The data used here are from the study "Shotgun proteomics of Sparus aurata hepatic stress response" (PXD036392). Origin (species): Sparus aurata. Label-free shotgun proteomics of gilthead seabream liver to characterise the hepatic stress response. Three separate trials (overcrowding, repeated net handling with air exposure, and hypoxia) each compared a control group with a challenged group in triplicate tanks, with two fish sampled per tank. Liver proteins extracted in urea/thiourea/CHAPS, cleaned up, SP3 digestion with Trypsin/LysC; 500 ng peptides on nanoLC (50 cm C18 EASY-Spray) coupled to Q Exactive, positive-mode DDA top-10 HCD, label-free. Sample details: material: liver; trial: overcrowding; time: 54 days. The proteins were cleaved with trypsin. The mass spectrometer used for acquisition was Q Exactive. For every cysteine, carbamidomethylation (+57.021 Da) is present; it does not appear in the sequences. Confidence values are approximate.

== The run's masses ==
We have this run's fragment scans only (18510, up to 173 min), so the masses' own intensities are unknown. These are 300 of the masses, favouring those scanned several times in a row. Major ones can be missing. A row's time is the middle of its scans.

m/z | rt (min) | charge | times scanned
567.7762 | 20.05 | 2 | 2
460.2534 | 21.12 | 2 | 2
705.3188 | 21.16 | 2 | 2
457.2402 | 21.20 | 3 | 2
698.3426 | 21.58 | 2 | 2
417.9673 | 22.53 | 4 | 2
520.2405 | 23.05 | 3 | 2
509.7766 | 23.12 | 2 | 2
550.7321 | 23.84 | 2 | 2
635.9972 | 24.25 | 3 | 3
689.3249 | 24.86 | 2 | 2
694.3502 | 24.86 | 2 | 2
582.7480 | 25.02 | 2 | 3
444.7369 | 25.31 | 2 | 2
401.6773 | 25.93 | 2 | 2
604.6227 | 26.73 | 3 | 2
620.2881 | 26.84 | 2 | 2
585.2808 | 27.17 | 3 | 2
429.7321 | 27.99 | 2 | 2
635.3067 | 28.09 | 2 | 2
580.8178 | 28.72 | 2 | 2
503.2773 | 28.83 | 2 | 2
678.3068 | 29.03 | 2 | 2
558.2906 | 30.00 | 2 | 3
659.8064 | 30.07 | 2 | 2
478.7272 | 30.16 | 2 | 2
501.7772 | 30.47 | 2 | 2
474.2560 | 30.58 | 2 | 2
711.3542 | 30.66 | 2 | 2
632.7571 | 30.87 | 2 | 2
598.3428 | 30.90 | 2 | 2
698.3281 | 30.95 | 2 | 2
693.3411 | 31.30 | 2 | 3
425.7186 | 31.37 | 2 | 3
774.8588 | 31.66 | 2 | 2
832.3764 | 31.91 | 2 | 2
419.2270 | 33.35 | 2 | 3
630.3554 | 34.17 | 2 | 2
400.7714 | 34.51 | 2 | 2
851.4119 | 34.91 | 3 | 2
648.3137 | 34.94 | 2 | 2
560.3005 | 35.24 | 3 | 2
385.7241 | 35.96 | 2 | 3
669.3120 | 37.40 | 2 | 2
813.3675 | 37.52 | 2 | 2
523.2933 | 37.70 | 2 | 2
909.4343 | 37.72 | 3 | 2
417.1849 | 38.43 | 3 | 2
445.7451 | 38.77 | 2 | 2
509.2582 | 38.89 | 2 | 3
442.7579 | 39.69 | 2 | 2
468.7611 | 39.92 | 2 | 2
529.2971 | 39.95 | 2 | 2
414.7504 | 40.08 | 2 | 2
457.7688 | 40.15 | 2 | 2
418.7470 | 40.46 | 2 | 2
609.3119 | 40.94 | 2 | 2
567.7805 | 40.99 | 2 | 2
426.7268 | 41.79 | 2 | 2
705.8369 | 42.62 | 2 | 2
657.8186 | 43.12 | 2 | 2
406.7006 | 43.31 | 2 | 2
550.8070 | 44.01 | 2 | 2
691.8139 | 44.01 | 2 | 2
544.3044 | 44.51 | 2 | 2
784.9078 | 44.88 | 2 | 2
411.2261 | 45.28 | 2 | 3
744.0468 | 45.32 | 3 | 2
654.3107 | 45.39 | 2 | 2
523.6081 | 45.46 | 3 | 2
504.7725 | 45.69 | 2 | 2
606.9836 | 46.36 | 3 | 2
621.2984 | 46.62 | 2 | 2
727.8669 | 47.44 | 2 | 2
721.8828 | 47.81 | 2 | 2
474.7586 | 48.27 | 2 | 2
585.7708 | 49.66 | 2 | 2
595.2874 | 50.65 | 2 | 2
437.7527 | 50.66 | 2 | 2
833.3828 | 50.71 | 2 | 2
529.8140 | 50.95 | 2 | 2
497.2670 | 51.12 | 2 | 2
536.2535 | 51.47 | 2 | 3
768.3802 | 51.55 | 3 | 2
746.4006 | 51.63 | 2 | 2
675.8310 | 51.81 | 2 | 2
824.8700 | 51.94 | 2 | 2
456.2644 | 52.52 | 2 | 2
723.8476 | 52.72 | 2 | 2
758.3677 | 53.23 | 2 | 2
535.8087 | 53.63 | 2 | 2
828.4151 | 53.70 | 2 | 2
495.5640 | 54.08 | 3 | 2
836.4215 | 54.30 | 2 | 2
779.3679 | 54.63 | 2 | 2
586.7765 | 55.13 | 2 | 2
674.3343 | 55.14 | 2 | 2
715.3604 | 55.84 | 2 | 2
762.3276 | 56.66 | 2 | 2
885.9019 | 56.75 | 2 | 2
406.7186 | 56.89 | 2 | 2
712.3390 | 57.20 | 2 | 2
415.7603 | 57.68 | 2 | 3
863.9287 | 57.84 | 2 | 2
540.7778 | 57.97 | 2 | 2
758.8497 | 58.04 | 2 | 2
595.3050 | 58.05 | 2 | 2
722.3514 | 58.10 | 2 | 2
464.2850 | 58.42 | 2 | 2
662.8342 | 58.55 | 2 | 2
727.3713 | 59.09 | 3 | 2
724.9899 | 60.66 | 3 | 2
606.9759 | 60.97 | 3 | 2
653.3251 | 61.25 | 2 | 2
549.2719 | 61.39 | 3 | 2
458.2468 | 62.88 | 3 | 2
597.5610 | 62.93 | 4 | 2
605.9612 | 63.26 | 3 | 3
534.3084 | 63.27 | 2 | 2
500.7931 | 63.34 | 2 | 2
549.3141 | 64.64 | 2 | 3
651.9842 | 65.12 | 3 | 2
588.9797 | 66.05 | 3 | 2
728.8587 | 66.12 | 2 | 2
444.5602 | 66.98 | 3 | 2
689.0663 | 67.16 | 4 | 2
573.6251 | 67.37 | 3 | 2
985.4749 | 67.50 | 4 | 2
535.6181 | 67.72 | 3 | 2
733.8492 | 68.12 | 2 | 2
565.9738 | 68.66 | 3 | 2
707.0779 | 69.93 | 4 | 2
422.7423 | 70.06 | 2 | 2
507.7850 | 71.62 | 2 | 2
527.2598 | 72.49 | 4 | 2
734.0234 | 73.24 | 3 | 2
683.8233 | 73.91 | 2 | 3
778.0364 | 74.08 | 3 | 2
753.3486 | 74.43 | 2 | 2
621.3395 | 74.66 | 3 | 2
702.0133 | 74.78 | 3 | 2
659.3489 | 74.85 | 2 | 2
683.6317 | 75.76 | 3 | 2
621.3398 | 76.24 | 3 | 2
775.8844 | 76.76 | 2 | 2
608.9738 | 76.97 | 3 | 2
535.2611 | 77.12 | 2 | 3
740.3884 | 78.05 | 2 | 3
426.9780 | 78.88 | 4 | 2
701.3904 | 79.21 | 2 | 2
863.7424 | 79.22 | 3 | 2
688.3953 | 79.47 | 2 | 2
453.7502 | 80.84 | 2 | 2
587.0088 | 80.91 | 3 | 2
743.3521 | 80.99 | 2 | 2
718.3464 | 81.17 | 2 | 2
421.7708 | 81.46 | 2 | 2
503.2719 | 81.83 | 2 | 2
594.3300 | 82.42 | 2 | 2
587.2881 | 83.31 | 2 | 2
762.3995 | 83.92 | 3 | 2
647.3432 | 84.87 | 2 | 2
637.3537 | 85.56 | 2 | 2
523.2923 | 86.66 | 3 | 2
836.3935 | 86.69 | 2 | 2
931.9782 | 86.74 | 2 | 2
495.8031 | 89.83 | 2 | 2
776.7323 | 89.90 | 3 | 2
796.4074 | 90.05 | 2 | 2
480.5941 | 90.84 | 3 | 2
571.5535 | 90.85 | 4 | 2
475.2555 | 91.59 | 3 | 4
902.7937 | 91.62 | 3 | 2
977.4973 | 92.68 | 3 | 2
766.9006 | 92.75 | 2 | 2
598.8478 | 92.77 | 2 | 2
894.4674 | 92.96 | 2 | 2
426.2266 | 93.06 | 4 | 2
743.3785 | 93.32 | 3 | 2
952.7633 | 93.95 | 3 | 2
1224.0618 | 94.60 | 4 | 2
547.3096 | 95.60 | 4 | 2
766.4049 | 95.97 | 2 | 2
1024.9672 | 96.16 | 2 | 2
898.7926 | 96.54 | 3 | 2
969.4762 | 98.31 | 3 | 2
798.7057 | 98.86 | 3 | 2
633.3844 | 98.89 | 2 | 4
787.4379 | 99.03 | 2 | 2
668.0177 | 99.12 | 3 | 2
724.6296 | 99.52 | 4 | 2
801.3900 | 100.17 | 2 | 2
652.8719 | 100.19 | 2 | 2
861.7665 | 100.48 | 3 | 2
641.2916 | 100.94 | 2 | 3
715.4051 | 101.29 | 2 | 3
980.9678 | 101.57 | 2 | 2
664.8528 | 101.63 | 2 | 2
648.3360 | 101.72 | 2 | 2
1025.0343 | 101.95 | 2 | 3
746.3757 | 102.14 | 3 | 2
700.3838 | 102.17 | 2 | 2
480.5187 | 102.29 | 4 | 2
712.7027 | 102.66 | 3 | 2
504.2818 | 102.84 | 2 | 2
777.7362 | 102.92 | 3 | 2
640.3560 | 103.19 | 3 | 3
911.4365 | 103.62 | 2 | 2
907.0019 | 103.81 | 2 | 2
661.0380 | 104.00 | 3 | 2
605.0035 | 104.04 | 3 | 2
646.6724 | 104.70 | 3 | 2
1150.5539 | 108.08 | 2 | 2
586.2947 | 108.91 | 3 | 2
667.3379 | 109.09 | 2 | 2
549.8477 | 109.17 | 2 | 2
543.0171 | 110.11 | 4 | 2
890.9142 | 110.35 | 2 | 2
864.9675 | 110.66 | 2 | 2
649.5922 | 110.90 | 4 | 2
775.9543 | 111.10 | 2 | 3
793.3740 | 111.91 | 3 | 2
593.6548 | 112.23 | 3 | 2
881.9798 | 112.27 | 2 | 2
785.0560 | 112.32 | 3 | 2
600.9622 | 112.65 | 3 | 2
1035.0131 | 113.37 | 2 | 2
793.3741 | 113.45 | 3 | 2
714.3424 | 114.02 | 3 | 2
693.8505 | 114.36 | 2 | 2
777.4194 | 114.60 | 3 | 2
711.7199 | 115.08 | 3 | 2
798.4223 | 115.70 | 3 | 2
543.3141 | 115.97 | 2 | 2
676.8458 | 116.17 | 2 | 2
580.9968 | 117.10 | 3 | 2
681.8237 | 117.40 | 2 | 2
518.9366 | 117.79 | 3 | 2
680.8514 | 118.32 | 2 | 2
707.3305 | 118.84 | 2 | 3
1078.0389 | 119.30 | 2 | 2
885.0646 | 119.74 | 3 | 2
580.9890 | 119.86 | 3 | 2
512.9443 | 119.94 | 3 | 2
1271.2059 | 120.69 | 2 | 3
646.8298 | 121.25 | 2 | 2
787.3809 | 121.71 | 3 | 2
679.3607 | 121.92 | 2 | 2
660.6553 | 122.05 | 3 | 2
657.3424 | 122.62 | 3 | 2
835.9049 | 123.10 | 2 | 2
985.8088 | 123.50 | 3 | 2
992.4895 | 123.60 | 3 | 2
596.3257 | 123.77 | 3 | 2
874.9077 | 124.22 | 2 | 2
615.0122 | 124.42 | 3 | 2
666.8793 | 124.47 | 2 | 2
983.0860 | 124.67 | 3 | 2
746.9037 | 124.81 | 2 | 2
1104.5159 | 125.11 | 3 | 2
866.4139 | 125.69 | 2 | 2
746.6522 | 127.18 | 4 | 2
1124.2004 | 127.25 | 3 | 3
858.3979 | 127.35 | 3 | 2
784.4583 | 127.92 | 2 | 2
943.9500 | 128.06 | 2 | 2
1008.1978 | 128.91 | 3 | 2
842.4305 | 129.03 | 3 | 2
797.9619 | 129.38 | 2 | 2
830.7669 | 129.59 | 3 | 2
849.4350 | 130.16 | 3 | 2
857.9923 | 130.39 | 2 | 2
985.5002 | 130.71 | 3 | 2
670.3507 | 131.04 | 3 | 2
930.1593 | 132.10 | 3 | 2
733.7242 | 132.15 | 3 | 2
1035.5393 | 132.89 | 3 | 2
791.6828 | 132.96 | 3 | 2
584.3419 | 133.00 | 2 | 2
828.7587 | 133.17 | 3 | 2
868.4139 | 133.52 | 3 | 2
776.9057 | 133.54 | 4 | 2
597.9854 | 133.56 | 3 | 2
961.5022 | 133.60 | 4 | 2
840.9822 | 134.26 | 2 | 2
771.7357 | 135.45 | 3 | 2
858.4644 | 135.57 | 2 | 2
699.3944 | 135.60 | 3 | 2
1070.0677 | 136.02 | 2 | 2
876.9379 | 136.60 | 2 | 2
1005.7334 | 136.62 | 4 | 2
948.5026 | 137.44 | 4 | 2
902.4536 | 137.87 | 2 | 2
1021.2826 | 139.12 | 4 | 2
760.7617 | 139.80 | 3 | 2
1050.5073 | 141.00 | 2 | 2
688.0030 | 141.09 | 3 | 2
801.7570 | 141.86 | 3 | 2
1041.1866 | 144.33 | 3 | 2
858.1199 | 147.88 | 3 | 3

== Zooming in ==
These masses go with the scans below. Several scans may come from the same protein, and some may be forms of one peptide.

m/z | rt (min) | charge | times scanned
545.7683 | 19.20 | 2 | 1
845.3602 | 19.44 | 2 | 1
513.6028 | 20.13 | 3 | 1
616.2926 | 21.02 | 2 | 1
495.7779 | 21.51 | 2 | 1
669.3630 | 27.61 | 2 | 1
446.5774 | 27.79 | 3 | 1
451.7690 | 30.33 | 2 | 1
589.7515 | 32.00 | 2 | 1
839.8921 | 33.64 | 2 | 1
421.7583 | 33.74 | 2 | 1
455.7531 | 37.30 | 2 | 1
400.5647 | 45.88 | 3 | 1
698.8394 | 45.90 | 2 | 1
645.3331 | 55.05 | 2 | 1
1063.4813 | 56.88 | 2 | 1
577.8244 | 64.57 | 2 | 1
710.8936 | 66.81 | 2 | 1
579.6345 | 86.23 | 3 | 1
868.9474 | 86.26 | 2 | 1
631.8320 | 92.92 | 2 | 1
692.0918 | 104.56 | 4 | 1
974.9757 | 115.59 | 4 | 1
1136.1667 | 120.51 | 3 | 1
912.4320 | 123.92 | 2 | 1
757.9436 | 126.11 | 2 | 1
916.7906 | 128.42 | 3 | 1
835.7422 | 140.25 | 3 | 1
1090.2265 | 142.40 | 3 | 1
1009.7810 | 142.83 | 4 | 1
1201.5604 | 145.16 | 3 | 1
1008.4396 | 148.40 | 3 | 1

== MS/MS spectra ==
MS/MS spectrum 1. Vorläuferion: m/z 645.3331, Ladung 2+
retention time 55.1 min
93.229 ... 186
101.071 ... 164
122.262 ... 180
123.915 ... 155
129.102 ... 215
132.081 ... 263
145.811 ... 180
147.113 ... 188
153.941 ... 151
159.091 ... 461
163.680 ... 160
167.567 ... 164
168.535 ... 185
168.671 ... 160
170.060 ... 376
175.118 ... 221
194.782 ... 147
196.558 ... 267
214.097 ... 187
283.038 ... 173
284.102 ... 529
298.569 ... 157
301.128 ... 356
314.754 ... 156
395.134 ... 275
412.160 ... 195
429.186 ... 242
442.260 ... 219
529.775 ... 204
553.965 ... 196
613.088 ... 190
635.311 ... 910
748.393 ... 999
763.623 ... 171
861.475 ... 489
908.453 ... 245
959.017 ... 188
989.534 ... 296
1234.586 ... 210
Possible sequences:
- WNQLLSNSTAR, 0.99
Source protein: Spectrin alpha chain, non-erythrocytic 1 (SPTAN1, A0A671Y1M2)
Fragment ions: [(748.393, "y7"), (635.311, "y6"), (284.102, "b2-NH3"), (861.475, "y8"), (159.091, "imm W"), (301.128, "b2"), (989.534, "y9"), (429.186, "b3"), (175.118, "y1"), (412.160, "b3-NH3"), (101.071, "imm Q")]

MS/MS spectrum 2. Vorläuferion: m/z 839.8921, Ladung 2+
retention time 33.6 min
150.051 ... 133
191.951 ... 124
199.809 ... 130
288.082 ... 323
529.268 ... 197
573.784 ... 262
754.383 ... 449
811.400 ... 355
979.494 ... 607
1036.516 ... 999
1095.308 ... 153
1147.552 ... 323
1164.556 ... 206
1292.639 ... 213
Possible sequences:
- DGDVGAQGPAGPAGPAGER, 0.90
Source protein: Collagen, type I, alpha 1a (col1a1a, A0A671YMN4)
Fragment ions: [(1036.516, "y12"), (979.494, "y11"), (754.383, "y8"), (811.400, "y9"), (288.082, "b3"), (1147.552, "y13-NH3"), (573.784, "y13-H2O++"), (1292.639, "y15"), (1164.556, "y13"), (529.268, "y5")]

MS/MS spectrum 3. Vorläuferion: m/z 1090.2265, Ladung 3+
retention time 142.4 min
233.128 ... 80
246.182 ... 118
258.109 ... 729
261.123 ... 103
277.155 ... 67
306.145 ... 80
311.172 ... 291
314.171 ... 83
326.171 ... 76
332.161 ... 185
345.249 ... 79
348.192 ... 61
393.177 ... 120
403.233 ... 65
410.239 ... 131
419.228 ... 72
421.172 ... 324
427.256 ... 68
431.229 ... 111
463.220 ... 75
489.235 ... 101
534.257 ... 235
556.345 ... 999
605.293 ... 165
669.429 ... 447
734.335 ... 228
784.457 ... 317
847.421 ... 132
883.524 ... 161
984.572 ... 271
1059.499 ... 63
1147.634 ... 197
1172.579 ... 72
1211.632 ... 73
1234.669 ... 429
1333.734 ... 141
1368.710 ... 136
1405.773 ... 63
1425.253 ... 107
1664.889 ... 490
Possible sequences:
- DAAYLAELETLDNGKPYAVSYTVDIPNVVK, 0.99
Source protein: aldehyde dehydrogenase (NAD(+)) (ALDH2, A0A671XID6)
Fragment ions: [(556.345, "y5"), (258.109, "b3"), (1664.889, "y15"), (669.429, "y6"), (1234.669, "y11"), (421.172, "b4"), (784.457, "y7"), (311.172, "internal-PNV"), (984.572, "y9"), (534.257, "b5"), (734.335, "b7"), (1147.634, "y10"), (332.161, "internal-PYA"), (605.293, "b6"), (883.524, "y8"), (1333.734, "y12"), (847.421, "b8"), (410.239, "internal-PNVV"), (393.177, "a4"), (246.182, "y2"), (431.229, "internal-PYAV"), (261.123, "internal-PY"), (314.171, "internal-LAE"), (233.128, "internal-PY-CO"), (306.145, "internal-AAY"), (345.249, "y3"), (326.171, "internal-DIP"), (1211.632, "y22++"), (419.228, "internal-AAYL"), (1172.579, "b11-H2O"), (427.256, "internal-LAEL"), (277.155, "internal-YL"), (1059.499, "b10-H2O"), (348.192, "internal-AYL")]

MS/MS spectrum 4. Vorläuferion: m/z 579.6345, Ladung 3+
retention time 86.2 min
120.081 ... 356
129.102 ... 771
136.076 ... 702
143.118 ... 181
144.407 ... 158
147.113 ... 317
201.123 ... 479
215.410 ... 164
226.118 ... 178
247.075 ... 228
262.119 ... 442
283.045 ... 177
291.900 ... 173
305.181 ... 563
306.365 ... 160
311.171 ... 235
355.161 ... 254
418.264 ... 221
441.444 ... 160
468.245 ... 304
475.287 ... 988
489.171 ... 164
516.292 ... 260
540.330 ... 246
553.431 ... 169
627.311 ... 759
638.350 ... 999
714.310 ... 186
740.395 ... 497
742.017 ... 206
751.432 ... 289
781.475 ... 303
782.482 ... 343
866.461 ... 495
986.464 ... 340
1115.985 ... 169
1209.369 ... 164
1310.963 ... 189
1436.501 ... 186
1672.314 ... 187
Possible sequences:
- SGKPQELMDLYGISAK, 0.99
Source protein: Transketolase (TKTL2, A0A671UQV0)
Fragment ions: [(638.350, "y6"), (475.287, "y5"), (129.102, "y1-H2O"), (627.311, "b6"), (136.076, "imm Y"), (305.181, "y3"), (740.395, "b7"), (866.461, "y8"), (201.123, "y2-NH3"), (986.464, "b9"), (147.113, "y1"), (468.245, "internal-PQEL"), (751.432, "y7"), (355.161, "internal-PQE"), (247.075, "internal-MD"), (418.264, "y4"), (714.310, "internal-PQELMD"), (226.118, "internal-PQ")]

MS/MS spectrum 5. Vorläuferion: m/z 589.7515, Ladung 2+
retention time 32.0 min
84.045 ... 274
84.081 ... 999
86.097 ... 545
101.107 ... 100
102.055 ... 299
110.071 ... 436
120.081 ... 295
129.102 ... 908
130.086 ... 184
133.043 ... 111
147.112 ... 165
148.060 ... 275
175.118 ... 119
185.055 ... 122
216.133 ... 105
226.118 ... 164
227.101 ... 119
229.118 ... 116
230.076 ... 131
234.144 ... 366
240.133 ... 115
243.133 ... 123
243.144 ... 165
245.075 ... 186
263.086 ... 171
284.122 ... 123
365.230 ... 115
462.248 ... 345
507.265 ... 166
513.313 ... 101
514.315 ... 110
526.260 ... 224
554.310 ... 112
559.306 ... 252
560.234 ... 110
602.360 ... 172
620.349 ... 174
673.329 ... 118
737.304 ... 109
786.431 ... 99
Possible sequences:
- KNPADFENDE, 0.99
Source protein: Cytochrome b-c1 complex subunit 8 (UQCRQ, A0A0F6MX78)
Fragment ions: [(84.081, "imm K-NH3"), (102.055, "imm E"), (120.081, "imm F"), (148.060, "y1"), (84.045, "imm E-H2O"), (526.260, "b5"), (245.075, "y2-H2O"), (263.086, "y2"), (243.144, "b2"), (226.118, "b2-NH3"), (673.329, "b6"), (101.107, "a1")]
Another precursor seems to contribute: AALHNLPEVSK [z=2] - y1 147.112, y2 234.144, b5 507.265, y5 559.306, b6 620.349, y7 786.431

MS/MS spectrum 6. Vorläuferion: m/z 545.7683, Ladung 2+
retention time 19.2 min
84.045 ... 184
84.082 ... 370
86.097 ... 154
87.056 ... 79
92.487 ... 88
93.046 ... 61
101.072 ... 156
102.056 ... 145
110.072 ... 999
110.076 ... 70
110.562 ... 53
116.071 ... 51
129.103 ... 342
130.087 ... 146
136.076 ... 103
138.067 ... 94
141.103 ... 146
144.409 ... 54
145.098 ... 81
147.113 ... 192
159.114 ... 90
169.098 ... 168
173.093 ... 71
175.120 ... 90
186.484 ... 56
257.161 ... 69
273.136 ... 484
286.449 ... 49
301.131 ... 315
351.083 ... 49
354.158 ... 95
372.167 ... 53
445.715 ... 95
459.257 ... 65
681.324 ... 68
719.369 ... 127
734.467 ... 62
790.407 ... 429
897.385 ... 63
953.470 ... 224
Possible sequences:
- HYASTEVAGR, 0.90
Source protein: Spectrin alpha chain, non-erythrocytic 1 (SPTAN1, A0A671Y1M2)
Fragment ions: [(110.072, "imm H"), (273.136, "a2"), (790.407, "y8"), (301.131, "b2"), (953.470, "y9"), (84.045, "imm E-H2O"), (102.056, "imm E"), (719.369, "y7"), (136.076, "imm Y"), (354.158, "b3-H2O"), (175.120, "y1"), (372.167, "b3")]

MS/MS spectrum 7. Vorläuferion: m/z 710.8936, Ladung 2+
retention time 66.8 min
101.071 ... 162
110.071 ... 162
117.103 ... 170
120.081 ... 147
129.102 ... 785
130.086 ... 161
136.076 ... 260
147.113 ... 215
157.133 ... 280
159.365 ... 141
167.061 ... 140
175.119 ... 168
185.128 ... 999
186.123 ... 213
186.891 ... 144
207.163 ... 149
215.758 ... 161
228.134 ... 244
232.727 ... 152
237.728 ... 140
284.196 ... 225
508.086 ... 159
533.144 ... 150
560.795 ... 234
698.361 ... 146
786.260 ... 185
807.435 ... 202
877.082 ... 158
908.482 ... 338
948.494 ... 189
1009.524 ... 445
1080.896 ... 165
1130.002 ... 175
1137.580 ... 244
Possible sequences:
- LAVQTTANFNTIK, 0.99
Source protein: Spectrin alpha chain, non-erythrocytic 1 (SPTAN1, A0A671Y1M2)
Fragment ions: [(185.128, "b2"), (129.102, "y1-H2O"), (1009.524, "y9"), (908.482, "y8"), (157.133, "a2"), (1137.580, "y10"), (228.134, "internal-VQ"), (284.196, "b3"), (147.113, "y1"), (807.435, "y7"), (101.071, "imm Q"), (130.086, "y1-NH3"), (120.081, "imm F")]

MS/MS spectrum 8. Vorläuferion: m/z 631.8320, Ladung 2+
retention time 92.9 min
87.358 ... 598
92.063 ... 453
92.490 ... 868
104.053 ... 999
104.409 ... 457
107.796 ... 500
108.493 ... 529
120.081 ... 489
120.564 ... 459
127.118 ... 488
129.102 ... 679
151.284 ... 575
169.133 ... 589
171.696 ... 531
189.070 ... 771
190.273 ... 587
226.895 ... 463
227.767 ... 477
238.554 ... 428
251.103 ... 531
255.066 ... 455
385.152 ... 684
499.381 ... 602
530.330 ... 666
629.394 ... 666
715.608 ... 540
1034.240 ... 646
Possible sequences:
- MGMTNVVLLER, 0.90
Source protein: Sarcosine dehydrogenase, mitochondrial (SARDH, A0A671X3W7)
Fragment ions: [(104.053, "imm M"), (189.070, "b2"), (530.330, "y4"), (629.394, "y5")]

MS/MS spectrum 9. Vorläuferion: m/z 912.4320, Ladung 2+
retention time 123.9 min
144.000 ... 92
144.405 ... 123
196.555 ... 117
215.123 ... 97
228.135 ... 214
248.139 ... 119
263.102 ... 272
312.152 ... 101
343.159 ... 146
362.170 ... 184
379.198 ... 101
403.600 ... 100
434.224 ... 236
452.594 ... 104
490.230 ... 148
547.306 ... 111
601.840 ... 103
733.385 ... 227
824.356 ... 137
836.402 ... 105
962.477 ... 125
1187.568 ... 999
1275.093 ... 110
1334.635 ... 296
Possible sequences:
- FDVQFPENNWISAEK, 0.99
Source protein: DnaJ homolog subfamily A member 2 (DNAJA2, A0A671VM37)
Fragment ions: [(1187.568, "y10"), (1334.635, "y11"), (263.102, "b2"), (434.224, "y4"), (733.385, "y6"), (228.135, "internal-VQ"), (362.170, "b3"), (490.230, "b4"), (343.159, "internal-DVQ"), (547.306, "y5")]

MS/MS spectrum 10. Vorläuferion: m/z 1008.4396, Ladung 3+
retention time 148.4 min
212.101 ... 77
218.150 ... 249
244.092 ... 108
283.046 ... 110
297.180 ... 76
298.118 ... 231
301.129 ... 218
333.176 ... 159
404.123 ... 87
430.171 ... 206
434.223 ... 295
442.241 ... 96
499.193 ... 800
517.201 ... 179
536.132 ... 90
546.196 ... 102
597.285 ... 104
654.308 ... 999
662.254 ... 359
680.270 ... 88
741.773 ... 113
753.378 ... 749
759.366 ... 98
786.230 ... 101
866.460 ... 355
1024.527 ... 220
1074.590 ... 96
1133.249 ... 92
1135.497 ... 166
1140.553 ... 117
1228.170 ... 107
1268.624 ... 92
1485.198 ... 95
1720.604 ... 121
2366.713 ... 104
Possible sequences:
- (+42.01)-SWNSYVENLMADGSCQDSAIVGYTDAK, 0.90
Source protein: Profilin (pfn2, A0A671Z4F9)
Fragment ions: [(654.308, "y6"), (499.193, "b4-H2O"), (753.378, "y7"), (662.254, "b5-H2O"), (866.460, "y8"), (434.223, "y4"), (218.150, "y2"), (298.118, "b2-H2O"), (1024.527, "y10"), (301.129, "internal-WN"), (430.171, "b3"), (517.201, "b4"), (1135.497, "b9"), (333.176, "y3"), (244.092, "internal-EN"), (597.285, "y5"), (680.270, "b5"), (404.123, "internal-CQD")]

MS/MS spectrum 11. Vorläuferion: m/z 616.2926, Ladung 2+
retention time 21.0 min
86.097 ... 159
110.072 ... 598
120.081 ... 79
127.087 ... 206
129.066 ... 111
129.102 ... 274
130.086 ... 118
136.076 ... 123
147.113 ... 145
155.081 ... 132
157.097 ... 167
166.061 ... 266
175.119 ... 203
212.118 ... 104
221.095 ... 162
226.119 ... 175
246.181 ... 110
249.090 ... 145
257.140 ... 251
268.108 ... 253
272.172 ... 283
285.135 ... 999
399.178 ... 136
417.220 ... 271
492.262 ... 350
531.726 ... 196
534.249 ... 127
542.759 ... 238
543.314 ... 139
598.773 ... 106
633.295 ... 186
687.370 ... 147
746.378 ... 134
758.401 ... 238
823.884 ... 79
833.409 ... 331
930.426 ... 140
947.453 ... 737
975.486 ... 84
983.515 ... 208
Possible sequences:
- FHNSLTDNQR, 0.99
Source protein: Sarcosine dehydrogenase, mitochondrial (SARDH, A0A671X3W7)
Fragment ions: [(285.135, "b2"), (947.453, "y8"), (110.072, "imm H"), (833.409, "y7"), (417.220, "y3"), (257.140, "a2"), (542.759, "y9++"), (175.119, "y1"), (633.295, "y5"), (86.097, "imm L/I"), (930.426, "y8-NH3"), (399.178, "b3"), (746.378, "y6"), (534.249, "y9-NH3++"), (120.081, "imm F")]

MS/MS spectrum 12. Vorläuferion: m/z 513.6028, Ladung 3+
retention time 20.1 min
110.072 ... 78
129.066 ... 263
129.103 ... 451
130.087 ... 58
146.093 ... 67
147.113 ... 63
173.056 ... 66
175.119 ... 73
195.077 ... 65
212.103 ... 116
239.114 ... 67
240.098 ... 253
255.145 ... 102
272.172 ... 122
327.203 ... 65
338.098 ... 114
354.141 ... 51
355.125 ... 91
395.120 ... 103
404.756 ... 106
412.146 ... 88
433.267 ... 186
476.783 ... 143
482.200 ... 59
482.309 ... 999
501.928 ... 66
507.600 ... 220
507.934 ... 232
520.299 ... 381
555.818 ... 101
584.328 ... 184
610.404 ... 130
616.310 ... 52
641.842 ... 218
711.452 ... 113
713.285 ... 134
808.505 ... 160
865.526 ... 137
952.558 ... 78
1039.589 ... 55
Possible sequences:
- QQDGASSGPTKPLPR, 0.99
Source protein: Sarcosine dehydrogenase, mitochondrial (SARDH, A0A671X3W7)
Fragment ions: [(482.309, "y4"), (520.299, "y10++"), (129.066, "internal-GA"), (240.098, "b2-NH3"), (507.934, "p-H2O+++ 13C"), (507.600, "p-H2O+++"), (641.842, "y13++"), (433.267, "y8++"), (584.328, "y12++"), (808.505, "y7"), (476.783, "y9++"), (865.526, "y8"), (713.285, "b8-H2O"), (610.404, "y5"), (272.172, "y2"), (711.452, "y6"), (404.756, "y7++"), (255.145, "y2-NH3"), (555.818, "y11++"), (355.125, "b3-NH3"), (412.146, "b4-NH3"), (952.558, "y9"), (175.119, "y1"), (239.114, "b2-H2O"), (173.056, "internal-DG"), (327.203, "internal-PTK"), (482.200, "b5-H2O"), (1039.589, "y10"), (354.141, "b3-H2O")]

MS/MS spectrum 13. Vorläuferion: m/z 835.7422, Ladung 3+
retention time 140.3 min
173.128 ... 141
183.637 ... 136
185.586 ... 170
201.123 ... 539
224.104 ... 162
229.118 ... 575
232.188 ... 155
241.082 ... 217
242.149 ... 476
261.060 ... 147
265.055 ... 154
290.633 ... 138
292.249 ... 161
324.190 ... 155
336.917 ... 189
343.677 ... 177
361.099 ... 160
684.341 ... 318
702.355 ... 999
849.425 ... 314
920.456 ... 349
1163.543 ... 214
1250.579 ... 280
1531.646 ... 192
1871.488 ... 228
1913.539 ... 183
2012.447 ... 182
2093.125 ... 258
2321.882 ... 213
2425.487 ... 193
Possible sequences:
- EVLQEVLDTDLSNEAFPFSSHK, 0.90
Source protein: Sarcosine dehydrogenase, mitochondrial (SARDH, A0A671X3W7)
Fragment ions: [(702.355, "y6"), (229.118, "b2"), (201.123, "a2"), (242.149, "internal-LQ"), (920.456, "y8"), (684.341, "y6-H2O"), (849.425, "y7"), (1250.579, "y11"), (1163.543, "y10"), (324.190, "b3-H2O")]

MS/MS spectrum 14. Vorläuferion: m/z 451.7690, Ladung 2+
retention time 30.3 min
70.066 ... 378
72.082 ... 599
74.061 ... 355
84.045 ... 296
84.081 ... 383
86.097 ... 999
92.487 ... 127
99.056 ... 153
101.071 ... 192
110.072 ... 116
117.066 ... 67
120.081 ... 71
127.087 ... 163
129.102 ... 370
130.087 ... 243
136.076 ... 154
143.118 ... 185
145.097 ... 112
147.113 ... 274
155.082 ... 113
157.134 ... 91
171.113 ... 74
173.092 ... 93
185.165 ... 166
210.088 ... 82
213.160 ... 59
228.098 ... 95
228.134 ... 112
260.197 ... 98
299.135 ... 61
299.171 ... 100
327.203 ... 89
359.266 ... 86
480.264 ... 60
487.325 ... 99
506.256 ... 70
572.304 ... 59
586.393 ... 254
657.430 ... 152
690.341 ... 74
Possible sequences:
- GSTAVQVLK, 0.99
Source protein: Solute carrier family 25 member 3 (SLC25A3, A0A671V716)
Fragment ions: [(86.097, "imm L/I"), (72.082, "imm V"), (84.081, "imm K-NH3"), (129.102, "y1-H2O"), (74.061, "imm T"), (84.045, "imm Q-NH3"), (147.113, "y1"), (586.393, "y5"), (130.087, "y1-NH3"), (101.071, "imm Q"), (143.118, "internal-AV-CO"), (185.165, "internal-VL-CO"), (657.430, "y6"), (155.082, "internal-TA-H2O"), (145.097, "internal-TA-CO"), (228.134, "internal-VQ"), (299.171, "internal-AVQ"), (487.325, "y4"), (260.197, "y2"), (228.098, "b3-H2O"), (173.092, "internal-TA"), (327.203, "internal-VQV"), (359.266, "y3"), (171.113, "internal-AV"), (117.066, "a2"), (299.135, "b4-H2O"), (213.160, "internal-VL")]

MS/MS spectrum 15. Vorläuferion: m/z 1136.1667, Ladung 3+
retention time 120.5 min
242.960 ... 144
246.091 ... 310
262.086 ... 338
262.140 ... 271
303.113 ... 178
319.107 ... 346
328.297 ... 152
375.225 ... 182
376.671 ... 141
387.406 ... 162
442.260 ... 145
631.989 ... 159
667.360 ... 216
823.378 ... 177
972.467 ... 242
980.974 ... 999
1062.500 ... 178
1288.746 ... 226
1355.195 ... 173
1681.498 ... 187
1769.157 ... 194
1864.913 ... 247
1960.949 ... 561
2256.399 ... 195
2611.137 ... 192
Possible sequences: none found

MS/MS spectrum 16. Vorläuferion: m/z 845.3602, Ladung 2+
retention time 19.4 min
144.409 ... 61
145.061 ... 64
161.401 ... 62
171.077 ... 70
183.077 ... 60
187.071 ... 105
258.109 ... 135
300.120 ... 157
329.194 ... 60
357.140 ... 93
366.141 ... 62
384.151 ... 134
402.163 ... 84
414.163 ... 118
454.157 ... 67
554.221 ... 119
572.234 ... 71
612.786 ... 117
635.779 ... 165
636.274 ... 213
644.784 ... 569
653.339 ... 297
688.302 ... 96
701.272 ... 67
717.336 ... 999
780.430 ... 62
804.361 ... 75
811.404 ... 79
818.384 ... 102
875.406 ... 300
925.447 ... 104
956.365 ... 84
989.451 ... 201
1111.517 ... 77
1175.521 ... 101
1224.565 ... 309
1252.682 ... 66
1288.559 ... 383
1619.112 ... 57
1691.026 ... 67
Possible sequences:
- GEAGSP(+15.99)GENGTP(+15.99)GAM(+15.99)GPR, 0.75
Source protein: Collagen, type I, alpha 1a (col1a1a, A0A671YMN4), if the peptide is right
Fragment ions: [(717.336, "y7"), (644.784, "y13++"), (1288.559, "y13"), (1224.565, "y13-CH4SO"), (875.406, "y9"), (653.339, "y7-CH4SO"), (636.274, "y13-NH3++"), (989.451, "y10"), (635.779, "y13-H2O++"), (300.120, "internal-P(+15.99)GE"), (258.109, "b3"), (384.151, "b5-H2O"), (554.221, "b7-H2O"), (414.163, "internal-P(+15.99)GEN"), (612.786, "y13-CH4SO++"), (187.071, "b2"), (925.447, "y10-CH4SO"), (818.384, "y8"), (1175.521, "y12"), (688.302, "y14++"), (956.365, "b11-NH3"), (402.163, "b5"), (811.404, "y9-CH4SO"), (1111.517, "y12-CH4SO"), (572.234, "b7"), (171.077, "internal-P(+15.99)G"), (701.272, "b8"), (145.061, "internal-GS"), (329.194, "y3")]

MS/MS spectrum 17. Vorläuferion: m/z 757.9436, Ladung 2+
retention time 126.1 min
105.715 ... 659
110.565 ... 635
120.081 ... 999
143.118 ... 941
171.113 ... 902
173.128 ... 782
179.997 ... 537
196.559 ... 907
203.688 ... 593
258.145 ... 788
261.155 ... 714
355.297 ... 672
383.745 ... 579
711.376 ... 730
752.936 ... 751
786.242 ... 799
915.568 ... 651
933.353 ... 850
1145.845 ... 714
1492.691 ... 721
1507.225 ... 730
Possible sequences:
- VASITEQVLTLVNK, 0.60
Source protein: Dolichyl-diphosphooligosaccharide--protein glycosyltransferase subunit 1 (RPN1, A0A671VF76), if the peptide is right
Fragment ions: [(143.118, "a2"), (171.113, "b2"), (258.145, "b3"), (711.376, "b7-H2O"), (261.155, "y2")]

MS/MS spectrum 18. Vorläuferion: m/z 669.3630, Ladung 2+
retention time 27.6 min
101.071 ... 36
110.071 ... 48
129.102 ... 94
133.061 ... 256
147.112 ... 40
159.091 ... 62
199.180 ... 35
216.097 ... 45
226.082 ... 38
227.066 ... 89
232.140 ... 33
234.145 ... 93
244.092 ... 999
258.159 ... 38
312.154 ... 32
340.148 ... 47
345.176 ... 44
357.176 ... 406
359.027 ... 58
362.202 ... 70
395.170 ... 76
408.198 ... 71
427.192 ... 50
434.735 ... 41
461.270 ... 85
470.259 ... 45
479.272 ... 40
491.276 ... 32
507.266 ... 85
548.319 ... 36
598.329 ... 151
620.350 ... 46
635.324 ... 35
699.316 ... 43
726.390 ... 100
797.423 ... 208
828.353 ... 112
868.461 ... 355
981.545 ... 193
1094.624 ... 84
Possible sequences:
- DQLLAAQHVQSK, 0.99
Source protein: Spectrin alpha chain, non-erythrocytic 1 (SPTAN1, A0A671Y1M2)
Fragment ions: [(244.092, "b2"), (357.176, "b3"), (868.461, "y8"), (797.423, "y7"), (981.545, "y9"), (598.329, "y5"), (726.390, "y6"), (129.102, "y1-H2O"), (234.145, "y2"), (227.066, "b2-NH3"), (461.270, "y4"), (1094.624, "y10"), (408.198, "internal-AAQH"), (362.202, "y3"), (110.071, "imm H"), (340.148, "b3-NH3"), (216.097, "a2"), (470.259, "b4"), (345.176, "y3-NH3"), (434.735, "y8++"), (147.112, "y1"), (226.082, "b2-H2O"), (101.071, "imm Q"), (491.276, "y9++")]

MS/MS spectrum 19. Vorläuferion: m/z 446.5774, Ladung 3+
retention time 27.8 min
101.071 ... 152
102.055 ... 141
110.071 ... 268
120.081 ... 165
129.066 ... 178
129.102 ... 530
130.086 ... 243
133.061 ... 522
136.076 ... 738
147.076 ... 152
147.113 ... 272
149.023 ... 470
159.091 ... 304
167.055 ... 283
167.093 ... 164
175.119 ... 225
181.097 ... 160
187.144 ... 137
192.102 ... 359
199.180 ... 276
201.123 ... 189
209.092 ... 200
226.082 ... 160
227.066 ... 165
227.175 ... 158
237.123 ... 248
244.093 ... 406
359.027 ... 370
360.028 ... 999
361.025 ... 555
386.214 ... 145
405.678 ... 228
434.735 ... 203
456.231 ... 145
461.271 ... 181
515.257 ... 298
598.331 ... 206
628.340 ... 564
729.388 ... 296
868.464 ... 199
The same neutral mass as scan 18, in a different charge state and at about the same time. Recurring here: scan 18's b2, y1, y4, y5, y8 and y8++.
Possible sequences:
- DQLLAAQHVQSK, 0.90
Source protein: Spectrin alpha chain, non-erythrocytic 1 (SPTAN1, A0A671Y1M2)
Fragment ions: [(129.102, "y1-H2O"), (244.093, "b2"), (147.113, "y1"), (110.071, "imm H"), (130.086, "y1-NH3"), (598.331, "y5"), (434.735, "y8++"), (868.464, "y8"), (461.271, "y4"), (227.066, "b2-NH3"), (226.082, "b2-H2O"), (101.071, "imm Q")]
Another precursor seems to contribute: YTIENPR [z=2] - y1 175.119, y3 386.214, y4 515.257, y5 628.340, y6 729.388

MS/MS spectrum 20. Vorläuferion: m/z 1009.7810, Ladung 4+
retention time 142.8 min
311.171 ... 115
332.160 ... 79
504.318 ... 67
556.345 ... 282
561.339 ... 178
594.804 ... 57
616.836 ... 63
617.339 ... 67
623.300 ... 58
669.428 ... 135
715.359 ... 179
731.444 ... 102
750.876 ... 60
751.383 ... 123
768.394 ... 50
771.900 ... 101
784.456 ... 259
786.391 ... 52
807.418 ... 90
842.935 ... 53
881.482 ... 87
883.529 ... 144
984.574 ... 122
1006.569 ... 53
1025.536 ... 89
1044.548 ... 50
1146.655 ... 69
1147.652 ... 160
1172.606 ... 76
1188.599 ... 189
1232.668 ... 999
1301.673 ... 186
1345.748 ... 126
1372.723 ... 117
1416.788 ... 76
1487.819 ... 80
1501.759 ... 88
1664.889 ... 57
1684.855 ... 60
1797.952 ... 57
Against scan 3, the neutral mass is about 767.44 Da heavier. Recurring here: that scan's y5, y6, y7, y8, y9 and y15. Moved by the same mass: scan 3's b3 to 1025.536 (b10 here), b4 to 1188.599 (b11 here), b5 to 1301.673 (b12 here), b6 to 1372.723 (b13 here), b7 to 1501.759 (b14 here).
Possible sequences:
- LANAIERDAAYLAELETLDNGKPYAVSYTVDIPNVVK, 0.90
Source protein: aldehyde dehydrogenase (NAD(+)) (ALDH2, A0A671XID6)
Fragment ions: [(556.345, "y5"), (784.456, "y7"), (1188.599, "b11"), (1301.673, "b12"), (883.529, "y8"), (669.428, "y6"), (751.383, "b14++"), (984.574, "y9"), (1372.723, "b13"), (311.171, "internal-PNV"), (1025.536, "b10"), (1501.759, "b14"), (332.160, "internal-PYA"), (617.339, "y17+++"), (594.804, "b11++"), (1664.889, "y15")]

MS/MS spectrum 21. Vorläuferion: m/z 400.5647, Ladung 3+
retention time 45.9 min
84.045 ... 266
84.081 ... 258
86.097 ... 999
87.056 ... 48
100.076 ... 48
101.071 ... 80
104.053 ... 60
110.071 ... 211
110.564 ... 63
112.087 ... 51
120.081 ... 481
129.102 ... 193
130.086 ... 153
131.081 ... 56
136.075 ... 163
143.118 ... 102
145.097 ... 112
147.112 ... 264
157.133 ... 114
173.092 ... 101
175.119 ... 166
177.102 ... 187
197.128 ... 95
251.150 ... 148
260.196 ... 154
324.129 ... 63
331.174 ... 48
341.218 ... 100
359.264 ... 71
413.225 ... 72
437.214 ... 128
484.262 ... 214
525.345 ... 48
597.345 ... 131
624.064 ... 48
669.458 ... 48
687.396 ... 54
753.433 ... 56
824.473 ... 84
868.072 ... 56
Possible sequences:
- IHGEIQYVIK, 0.99
Source protein: Cytochrome P450 2F2-like (LOC115585903, A0A671VJE1)
Fragment ions: [(86.097, "imm L/I"), (84.045, "imm E-H2O"), (147.112, "y1"), (84.081, "imm K-NH3"), (110.071, "imm H"), (129.102, "y1-H2O"), (136.075, "imm Y"), (260.196, "y2"), (130.086, "y1-NH3"), (251.150, "b2"), (437.214, "b4"), (101.071, "imm Q"), (359.264, "y3"), (324.129, "internal-HGE")]

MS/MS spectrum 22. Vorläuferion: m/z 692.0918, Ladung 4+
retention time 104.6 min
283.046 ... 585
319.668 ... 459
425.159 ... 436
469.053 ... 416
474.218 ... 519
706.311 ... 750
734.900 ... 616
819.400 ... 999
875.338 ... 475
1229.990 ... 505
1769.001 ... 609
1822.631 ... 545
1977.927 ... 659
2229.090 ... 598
Possible sequences:
- QREEYLPATQGLGMFVEVKDPDDK, 0.60
Source protein: Transmembrane p24 trafficking protein 9 (TMED9, A0A671UHH7), if the peptide is right
Fragment ions: [(819.400, "b6"), (706.311, "b5"), (474.218, "y4")]

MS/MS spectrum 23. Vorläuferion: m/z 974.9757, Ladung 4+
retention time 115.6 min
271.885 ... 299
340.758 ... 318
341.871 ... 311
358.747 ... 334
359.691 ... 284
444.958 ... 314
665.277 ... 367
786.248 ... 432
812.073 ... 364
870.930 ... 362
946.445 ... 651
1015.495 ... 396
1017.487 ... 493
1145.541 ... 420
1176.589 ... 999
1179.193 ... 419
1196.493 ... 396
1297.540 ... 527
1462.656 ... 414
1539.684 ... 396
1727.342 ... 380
Possible sequences:
- VASELESEGLMAEEAPAVQAQQQELLGAAPGKDEADSK, 0.60
Source protein: Spectrin alpha chain, non-erythrocytic 1 (SPTAN1, A0A671Y1M2), if the peptide is right
Fragment ions: [(946.445, "y9"), (1017.487, "y10"), (1145.541, "y12"), (1015.495, "b10")]

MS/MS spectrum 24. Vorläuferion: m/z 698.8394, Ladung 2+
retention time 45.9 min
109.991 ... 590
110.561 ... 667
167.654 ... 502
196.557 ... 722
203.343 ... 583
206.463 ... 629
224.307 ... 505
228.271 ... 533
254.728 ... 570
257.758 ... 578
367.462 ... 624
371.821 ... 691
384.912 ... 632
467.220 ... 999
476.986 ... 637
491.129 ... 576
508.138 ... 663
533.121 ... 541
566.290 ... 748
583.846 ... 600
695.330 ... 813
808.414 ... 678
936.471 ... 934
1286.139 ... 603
Possible sequences:
- NSGTTQLEVYER, 0.90
Source protein: Carcinoembryonic antigen-related cell adhesion molecule 6-like (LOC115568104, A0A671W9P8)
Fragment ions: [(467.220, "y3"), (936.471, "y7"), (695.330, "y5"), (566.290, "y4"), (808.414, "y6")]

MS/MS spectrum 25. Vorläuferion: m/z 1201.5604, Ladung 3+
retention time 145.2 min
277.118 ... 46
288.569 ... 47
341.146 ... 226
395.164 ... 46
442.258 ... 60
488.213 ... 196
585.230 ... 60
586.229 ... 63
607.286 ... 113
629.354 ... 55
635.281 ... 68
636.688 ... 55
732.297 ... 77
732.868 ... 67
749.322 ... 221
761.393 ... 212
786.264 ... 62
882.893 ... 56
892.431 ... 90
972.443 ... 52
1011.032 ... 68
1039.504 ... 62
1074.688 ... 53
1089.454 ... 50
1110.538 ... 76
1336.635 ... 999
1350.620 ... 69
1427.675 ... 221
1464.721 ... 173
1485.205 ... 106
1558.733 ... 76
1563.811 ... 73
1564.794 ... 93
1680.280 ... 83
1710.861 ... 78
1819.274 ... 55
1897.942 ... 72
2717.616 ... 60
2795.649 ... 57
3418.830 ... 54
Possible sequences:
- FPNEFNPENFLNDQGEFVKPEAFMPFSTGPR, 0.90
Source protein: Cytochrome P450 2F2-like (LOC115585903, A0A671VJE1)
Fragment ions: [(1336.635, "y12"), (341.146, "internal-PNE"), (1427.675, "y25++"), (749.322, "b6"), (761.393, "y7"), (488.213, "b4"), (1464.721, "y13"), (607.286, "a5"), (892.431, "y8"), (1710.861, "y15"), (732.297, "b6-NH3"), (1110.538, "y10"), (635.281, "b5"), (732.868, "y13++"), (1039.504, "y9"), (1089.454, "b9"), (277.118, "internal-EF")]

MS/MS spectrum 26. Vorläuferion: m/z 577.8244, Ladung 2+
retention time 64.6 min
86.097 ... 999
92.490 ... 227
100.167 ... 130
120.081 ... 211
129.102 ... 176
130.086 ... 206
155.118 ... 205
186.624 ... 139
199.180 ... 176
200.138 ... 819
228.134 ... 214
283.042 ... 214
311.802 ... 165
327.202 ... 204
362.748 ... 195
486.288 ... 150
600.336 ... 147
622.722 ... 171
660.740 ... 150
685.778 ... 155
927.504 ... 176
Possible sequences:
- NIVLDNPEIK, 0.90
Source protein: Protein-glutamine gamma-glutamyltransferase 2 (TGM2, A0A671XHI6)
Fragment ions: [(86.097, "imm L/I"), (200.138, "a2"), (228.134, "b2"), (130.086, "y1-NH3"), (327.202, "b3"), (927.504, "y8"), (129.102, "y1-H2O"), (486.288, "y4"), (600.336, "y5")]

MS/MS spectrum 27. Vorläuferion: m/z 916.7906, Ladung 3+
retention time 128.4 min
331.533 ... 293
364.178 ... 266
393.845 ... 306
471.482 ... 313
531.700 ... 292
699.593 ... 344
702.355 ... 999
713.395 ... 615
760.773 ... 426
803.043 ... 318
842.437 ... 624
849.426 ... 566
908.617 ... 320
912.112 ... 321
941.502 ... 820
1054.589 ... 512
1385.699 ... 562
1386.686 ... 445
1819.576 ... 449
Possible sequences:
- SREVLQEVLDTDLSNEAFPFSSHK, 0.90
Source protein: Sarcosine dehydrogenase, mitochondrial (SARDH, A0A671X3W7)
Fragment ions: [(702.355, "y6"), (941.502, "b8"), (842.437, "b7"), (713.395, "b6"), (849.426, "y7"), (1385.699, "b12"), (1054.589, "b9")]

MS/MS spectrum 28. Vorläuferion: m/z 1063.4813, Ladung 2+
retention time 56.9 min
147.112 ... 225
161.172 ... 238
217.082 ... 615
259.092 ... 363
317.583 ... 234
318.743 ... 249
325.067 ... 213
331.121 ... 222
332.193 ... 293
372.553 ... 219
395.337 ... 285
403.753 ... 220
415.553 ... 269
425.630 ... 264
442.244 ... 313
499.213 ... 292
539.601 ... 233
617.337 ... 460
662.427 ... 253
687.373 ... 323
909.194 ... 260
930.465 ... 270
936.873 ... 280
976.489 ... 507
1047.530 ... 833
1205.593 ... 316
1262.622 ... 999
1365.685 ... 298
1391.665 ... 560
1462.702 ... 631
Possible sequences:
- SEMSQTAEGSAAGSDNTELLK, 0.90
Source protein: General vesicular transport factor p115 (USO1, A0A671WUZ8)
Fragment ions: [(1262.622, "y13"), (1047.530, "y10"), (1462.702, "y15"), (217.082, "b2"), (1391.665, "y14"), (976.489, "y9"), (1205.593, "y12"), (147.112, "y1"), (331.121, "internal-DNT")]

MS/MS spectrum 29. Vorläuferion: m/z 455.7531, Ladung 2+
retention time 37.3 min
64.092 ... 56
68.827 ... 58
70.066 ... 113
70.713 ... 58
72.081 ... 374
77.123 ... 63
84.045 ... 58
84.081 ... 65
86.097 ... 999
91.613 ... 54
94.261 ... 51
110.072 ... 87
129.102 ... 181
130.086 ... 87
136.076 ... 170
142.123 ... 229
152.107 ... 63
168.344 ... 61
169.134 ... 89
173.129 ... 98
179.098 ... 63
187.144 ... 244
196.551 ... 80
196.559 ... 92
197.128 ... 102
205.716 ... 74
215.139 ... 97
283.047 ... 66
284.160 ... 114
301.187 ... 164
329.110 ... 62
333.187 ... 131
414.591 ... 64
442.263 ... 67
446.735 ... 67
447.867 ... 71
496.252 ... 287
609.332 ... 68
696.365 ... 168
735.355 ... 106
Possible sequences:
- LTSLYGTR, 0.99
Source protein: Carboxypeptidase A4 (CPA2, A0A671TW43)
Fragment ions: [(86.097, "imm L/I"), (496.252, "y4"), (187.144, "a2"), (136.076, "imm Y"), (696.365, "y6"), (333.187, "y3"), (284.160, "b3-H2O"), (197.128, "b2-H2O"), (215.139, "b2"), (609.332, "y5")]

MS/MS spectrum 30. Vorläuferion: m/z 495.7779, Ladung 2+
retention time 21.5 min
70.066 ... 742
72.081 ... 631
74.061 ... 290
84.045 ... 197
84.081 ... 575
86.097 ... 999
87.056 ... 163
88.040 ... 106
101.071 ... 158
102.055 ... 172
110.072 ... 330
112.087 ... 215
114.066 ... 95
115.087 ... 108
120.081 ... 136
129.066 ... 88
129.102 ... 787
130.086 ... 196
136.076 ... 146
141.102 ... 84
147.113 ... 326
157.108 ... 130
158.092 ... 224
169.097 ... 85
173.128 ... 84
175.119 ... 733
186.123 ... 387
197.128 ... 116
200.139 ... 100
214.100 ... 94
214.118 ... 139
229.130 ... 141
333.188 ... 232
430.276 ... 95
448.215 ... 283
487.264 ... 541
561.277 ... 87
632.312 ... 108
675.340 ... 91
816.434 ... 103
Possible sequences:
- RFQEAIAR, 0.90
Source protein: Acyl-coenzyme A thioesterase 11 (ACOT11, A0A671XTR2)
Fragment ions: [(86.097, "imm L/I"), (175.119, "y1"), (487.264, "p-NH3++"), (158.092, "y1-NH3"), (112.087, "imm R-NH3"), (84.045, "imm E-H2O"), (102.055, "imm E"), (101.071, "imm Q"), (229.130, "y2-NH3"), (120.081, "imm F"), (157.108, "y1-H2O"), (632.312, "b5"), (816.434, "b7"), (430.276, "y4"), (561.277, "b4")]

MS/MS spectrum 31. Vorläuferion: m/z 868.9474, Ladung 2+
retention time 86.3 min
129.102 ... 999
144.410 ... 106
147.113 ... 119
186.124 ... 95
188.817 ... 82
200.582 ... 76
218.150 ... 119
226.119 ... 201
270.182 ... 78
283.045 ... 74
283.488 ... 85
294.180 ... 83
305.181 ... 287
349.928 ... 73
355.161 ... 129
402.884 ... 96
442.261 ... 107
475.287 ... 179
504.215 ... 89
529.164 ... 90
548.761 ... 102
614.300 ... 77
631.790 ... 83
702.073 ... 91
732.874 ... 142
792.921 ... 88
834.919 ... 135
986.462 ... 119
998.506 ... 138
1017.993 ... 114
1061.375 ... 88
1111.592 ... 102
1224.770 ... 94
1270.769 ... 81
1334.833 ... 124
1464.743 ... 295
Same neutral mass as scan 4, at another charge and at about the same time. Shared peaks include scan 4's b9, y1, y3 and y5.
Possible sequences:
- SGKPQELMDLYGISAK, 0.90
Source protein: Transketolase (TKTL2, A0A671UQV0)
Fragment ions: [(129.102, "y1-H2O"), (1464.743, "y13"), (305.181, "y3"), (475.287, "y5"), (732.874, "y13++"), (355.161, "internal-PQE"), (986.462, "b9"), (147.113, "y1"), (218.150, "y2")]

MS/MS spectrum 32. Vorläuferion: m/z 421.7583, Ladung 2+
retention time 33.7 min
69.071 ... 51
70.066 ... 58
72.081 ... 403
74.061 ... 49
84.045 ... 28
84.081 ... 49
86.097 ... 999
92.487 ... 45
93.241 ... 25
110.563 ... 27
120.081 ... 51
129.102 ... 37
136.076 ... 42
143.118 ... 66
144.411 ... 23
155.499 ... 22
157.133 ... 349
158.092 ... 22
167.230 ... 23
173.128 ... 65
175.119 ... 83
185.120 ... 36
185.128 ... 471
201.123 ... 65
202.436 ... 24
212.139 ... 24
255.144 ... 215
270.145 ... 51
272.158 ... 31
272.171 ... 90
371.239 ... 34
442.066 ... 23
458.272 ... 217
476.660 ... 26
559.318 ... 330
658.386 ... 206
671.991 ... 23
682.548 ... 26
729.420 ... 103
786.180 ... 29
Possible sequences:
- IAVTSVPR, 0.99
Source protein: Transketolase (TKTL2, A0A671UQV0)
Fragment ions: [(86.097, "imm L/I"), (185.128, "b2"), (72.081, "imm V"), (157.133, "a2"), (559.318, "y5"), (458.272, "y4"), (255.144, "y2-NH3"), (658.386, "y6"), (729.420, "y7"), (272.171, "y2"), (175.119, "y1"), (173.128, "internal-VT-CO"), (201.123, "internal-VT"), (70.066, "imm P"), (74.061, "imm T"), (371.239, "y3"), (272.158, "internal-AVT"), (158.092, "y1-NH3")]

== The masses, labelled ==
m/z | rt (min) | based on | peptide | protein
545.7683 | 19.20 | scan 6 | HYASTEVAGR | SPTAN1
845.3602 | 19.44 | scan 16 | GEAGSP(+15.99)GENGTP(+15.99)GAM(+15.99)GPR (uncertain) | col1a1a, if the peptide is right
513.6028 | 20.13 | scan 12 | QQDGASSGPTKPLPR | SARDH
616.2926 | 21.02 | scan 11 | FHNSLTDNQR | SARDH
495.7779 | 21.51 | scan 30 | RFQEAIAR | ACOT11
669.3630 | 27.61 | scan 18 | DQLLAAQHVQSK | SPTAN1
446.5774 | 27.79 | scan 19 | DQLLAAQHVQSK | SPTAN1
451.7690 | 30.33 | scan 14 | GSTAVQVLK | SLC25A3
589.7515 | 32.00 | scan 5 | KNPADFENDE | UQCRQ
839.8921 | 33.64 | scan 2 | DGDVGAQGPAGPAGPAGER | col1a1a
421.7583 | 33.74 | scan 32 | IAVTSVPR | TKTL2
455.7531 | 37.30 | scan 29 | LTSLYGTR | CPA2
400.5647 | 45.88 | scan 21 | IHGEIQYVIK | Cytochrome P450 2F2-like (A0A671VJE1)
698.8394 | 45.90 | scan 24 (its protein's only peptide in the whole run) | NSGTTQLEVYER | Carcinoembryonic antigen-related cell adhesion molecule 6-like (A0A671W9P8) (rests on one peptide)
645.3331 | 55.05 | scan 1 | WNQLLSNSTAR | SPTAN1
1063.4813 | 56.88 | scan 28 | SEMSQTAEGSAAGSDNTELLK | USO1
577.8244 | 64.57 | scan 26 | NIVLDNPEIK | TGM2
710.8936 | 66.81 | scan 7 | LAVQTTANFNTIK | SPTAN1
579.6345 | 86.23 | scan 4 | SGKPQELMDLYGISAK | TKTL2
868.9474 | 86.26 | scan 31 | SGKPQELMDLYGISAK | TKTL2
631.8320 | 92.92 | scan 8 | MGMTNVVLLER | SARDH
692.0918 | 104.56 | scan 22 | QREEYLPATQGLGMFVEVKDPDDK (uncertain) | TMED9, if the peptide is right
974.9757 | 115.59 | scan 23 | VASELESEGLMAEEAPAVQAQQQELLGAAPGKDEADSK (uncertain) | SPTAN1, if the peptide is right
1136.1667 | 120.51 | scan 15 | unknown | -
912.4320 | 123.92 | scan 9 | FDVQFPENNWISAEK | DNAJA2
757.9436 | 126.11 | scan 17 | VASITEQVLTLVNK (uncertain) | RPN1, if the peptide is right
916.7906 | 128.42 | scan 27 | SREVLQEVLDTDLSNEAFPFSSHK | SARDH
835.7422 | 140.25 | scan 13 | EVLQEVLDTDLSNEAFPFSSHK | SARDH
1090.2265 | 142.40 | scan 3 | DAAYLAELETLDNGKPYAVSYTVDIPNVVK | ALDH2
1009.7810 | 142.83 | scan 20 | LANAIERDAAYLAELETLDNGKPYAVSYTVDIPNVVK | ALDH2
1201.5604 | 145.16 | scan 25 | FPNEFNPENFLNDQGEFVKPEAFMPFSTGPR | Cytochrome P450 2F2-like (A0A671VJE1)
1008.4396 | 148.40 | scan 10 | (+42.01)-SWNSYVENLMADGSCQDSAIVGYTDAK | pfn2

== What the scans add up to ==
- Scans 1, 6, 7, 18 and 19: 4 peptides of Spectrin alpha chain, non-erythrocytic 1 (SPTAN1, A0A671Y1M2). These scans cover residues 643-652, 1180-1192, 2029-2040 and 2053-2063 of its 2481 residues. Scan 23 may belong here too.
- Scans 3 and 20: 2 peptides of aldehyde dehydrogenase (NAD(+)) (ALDH2, A0A671XID6). These scans cover residues 112-148 of its 521 residues.
- Scans 4, 31 and 32: 2 peptides of Transketolase (TKTL2, A0A671UQV0). These scans cover residues 591-614 of its 626 residues.
- Scans 8, 11, 12, 13 and 27: 5 peptides of Sarcosine dehydrogenase, mitochondrial (SARDH, A0A671X3W7). These scans cover residues 53-67, 90-100, 447-456 and 692-715 of its 921 residues.
- Scans 21 and 25: 2 peptides of Cytochrome P450 2F2-like (LOC115585903, A0A671VJE1). These scans cover residues 142-151 and 399-429 of its 488 residues.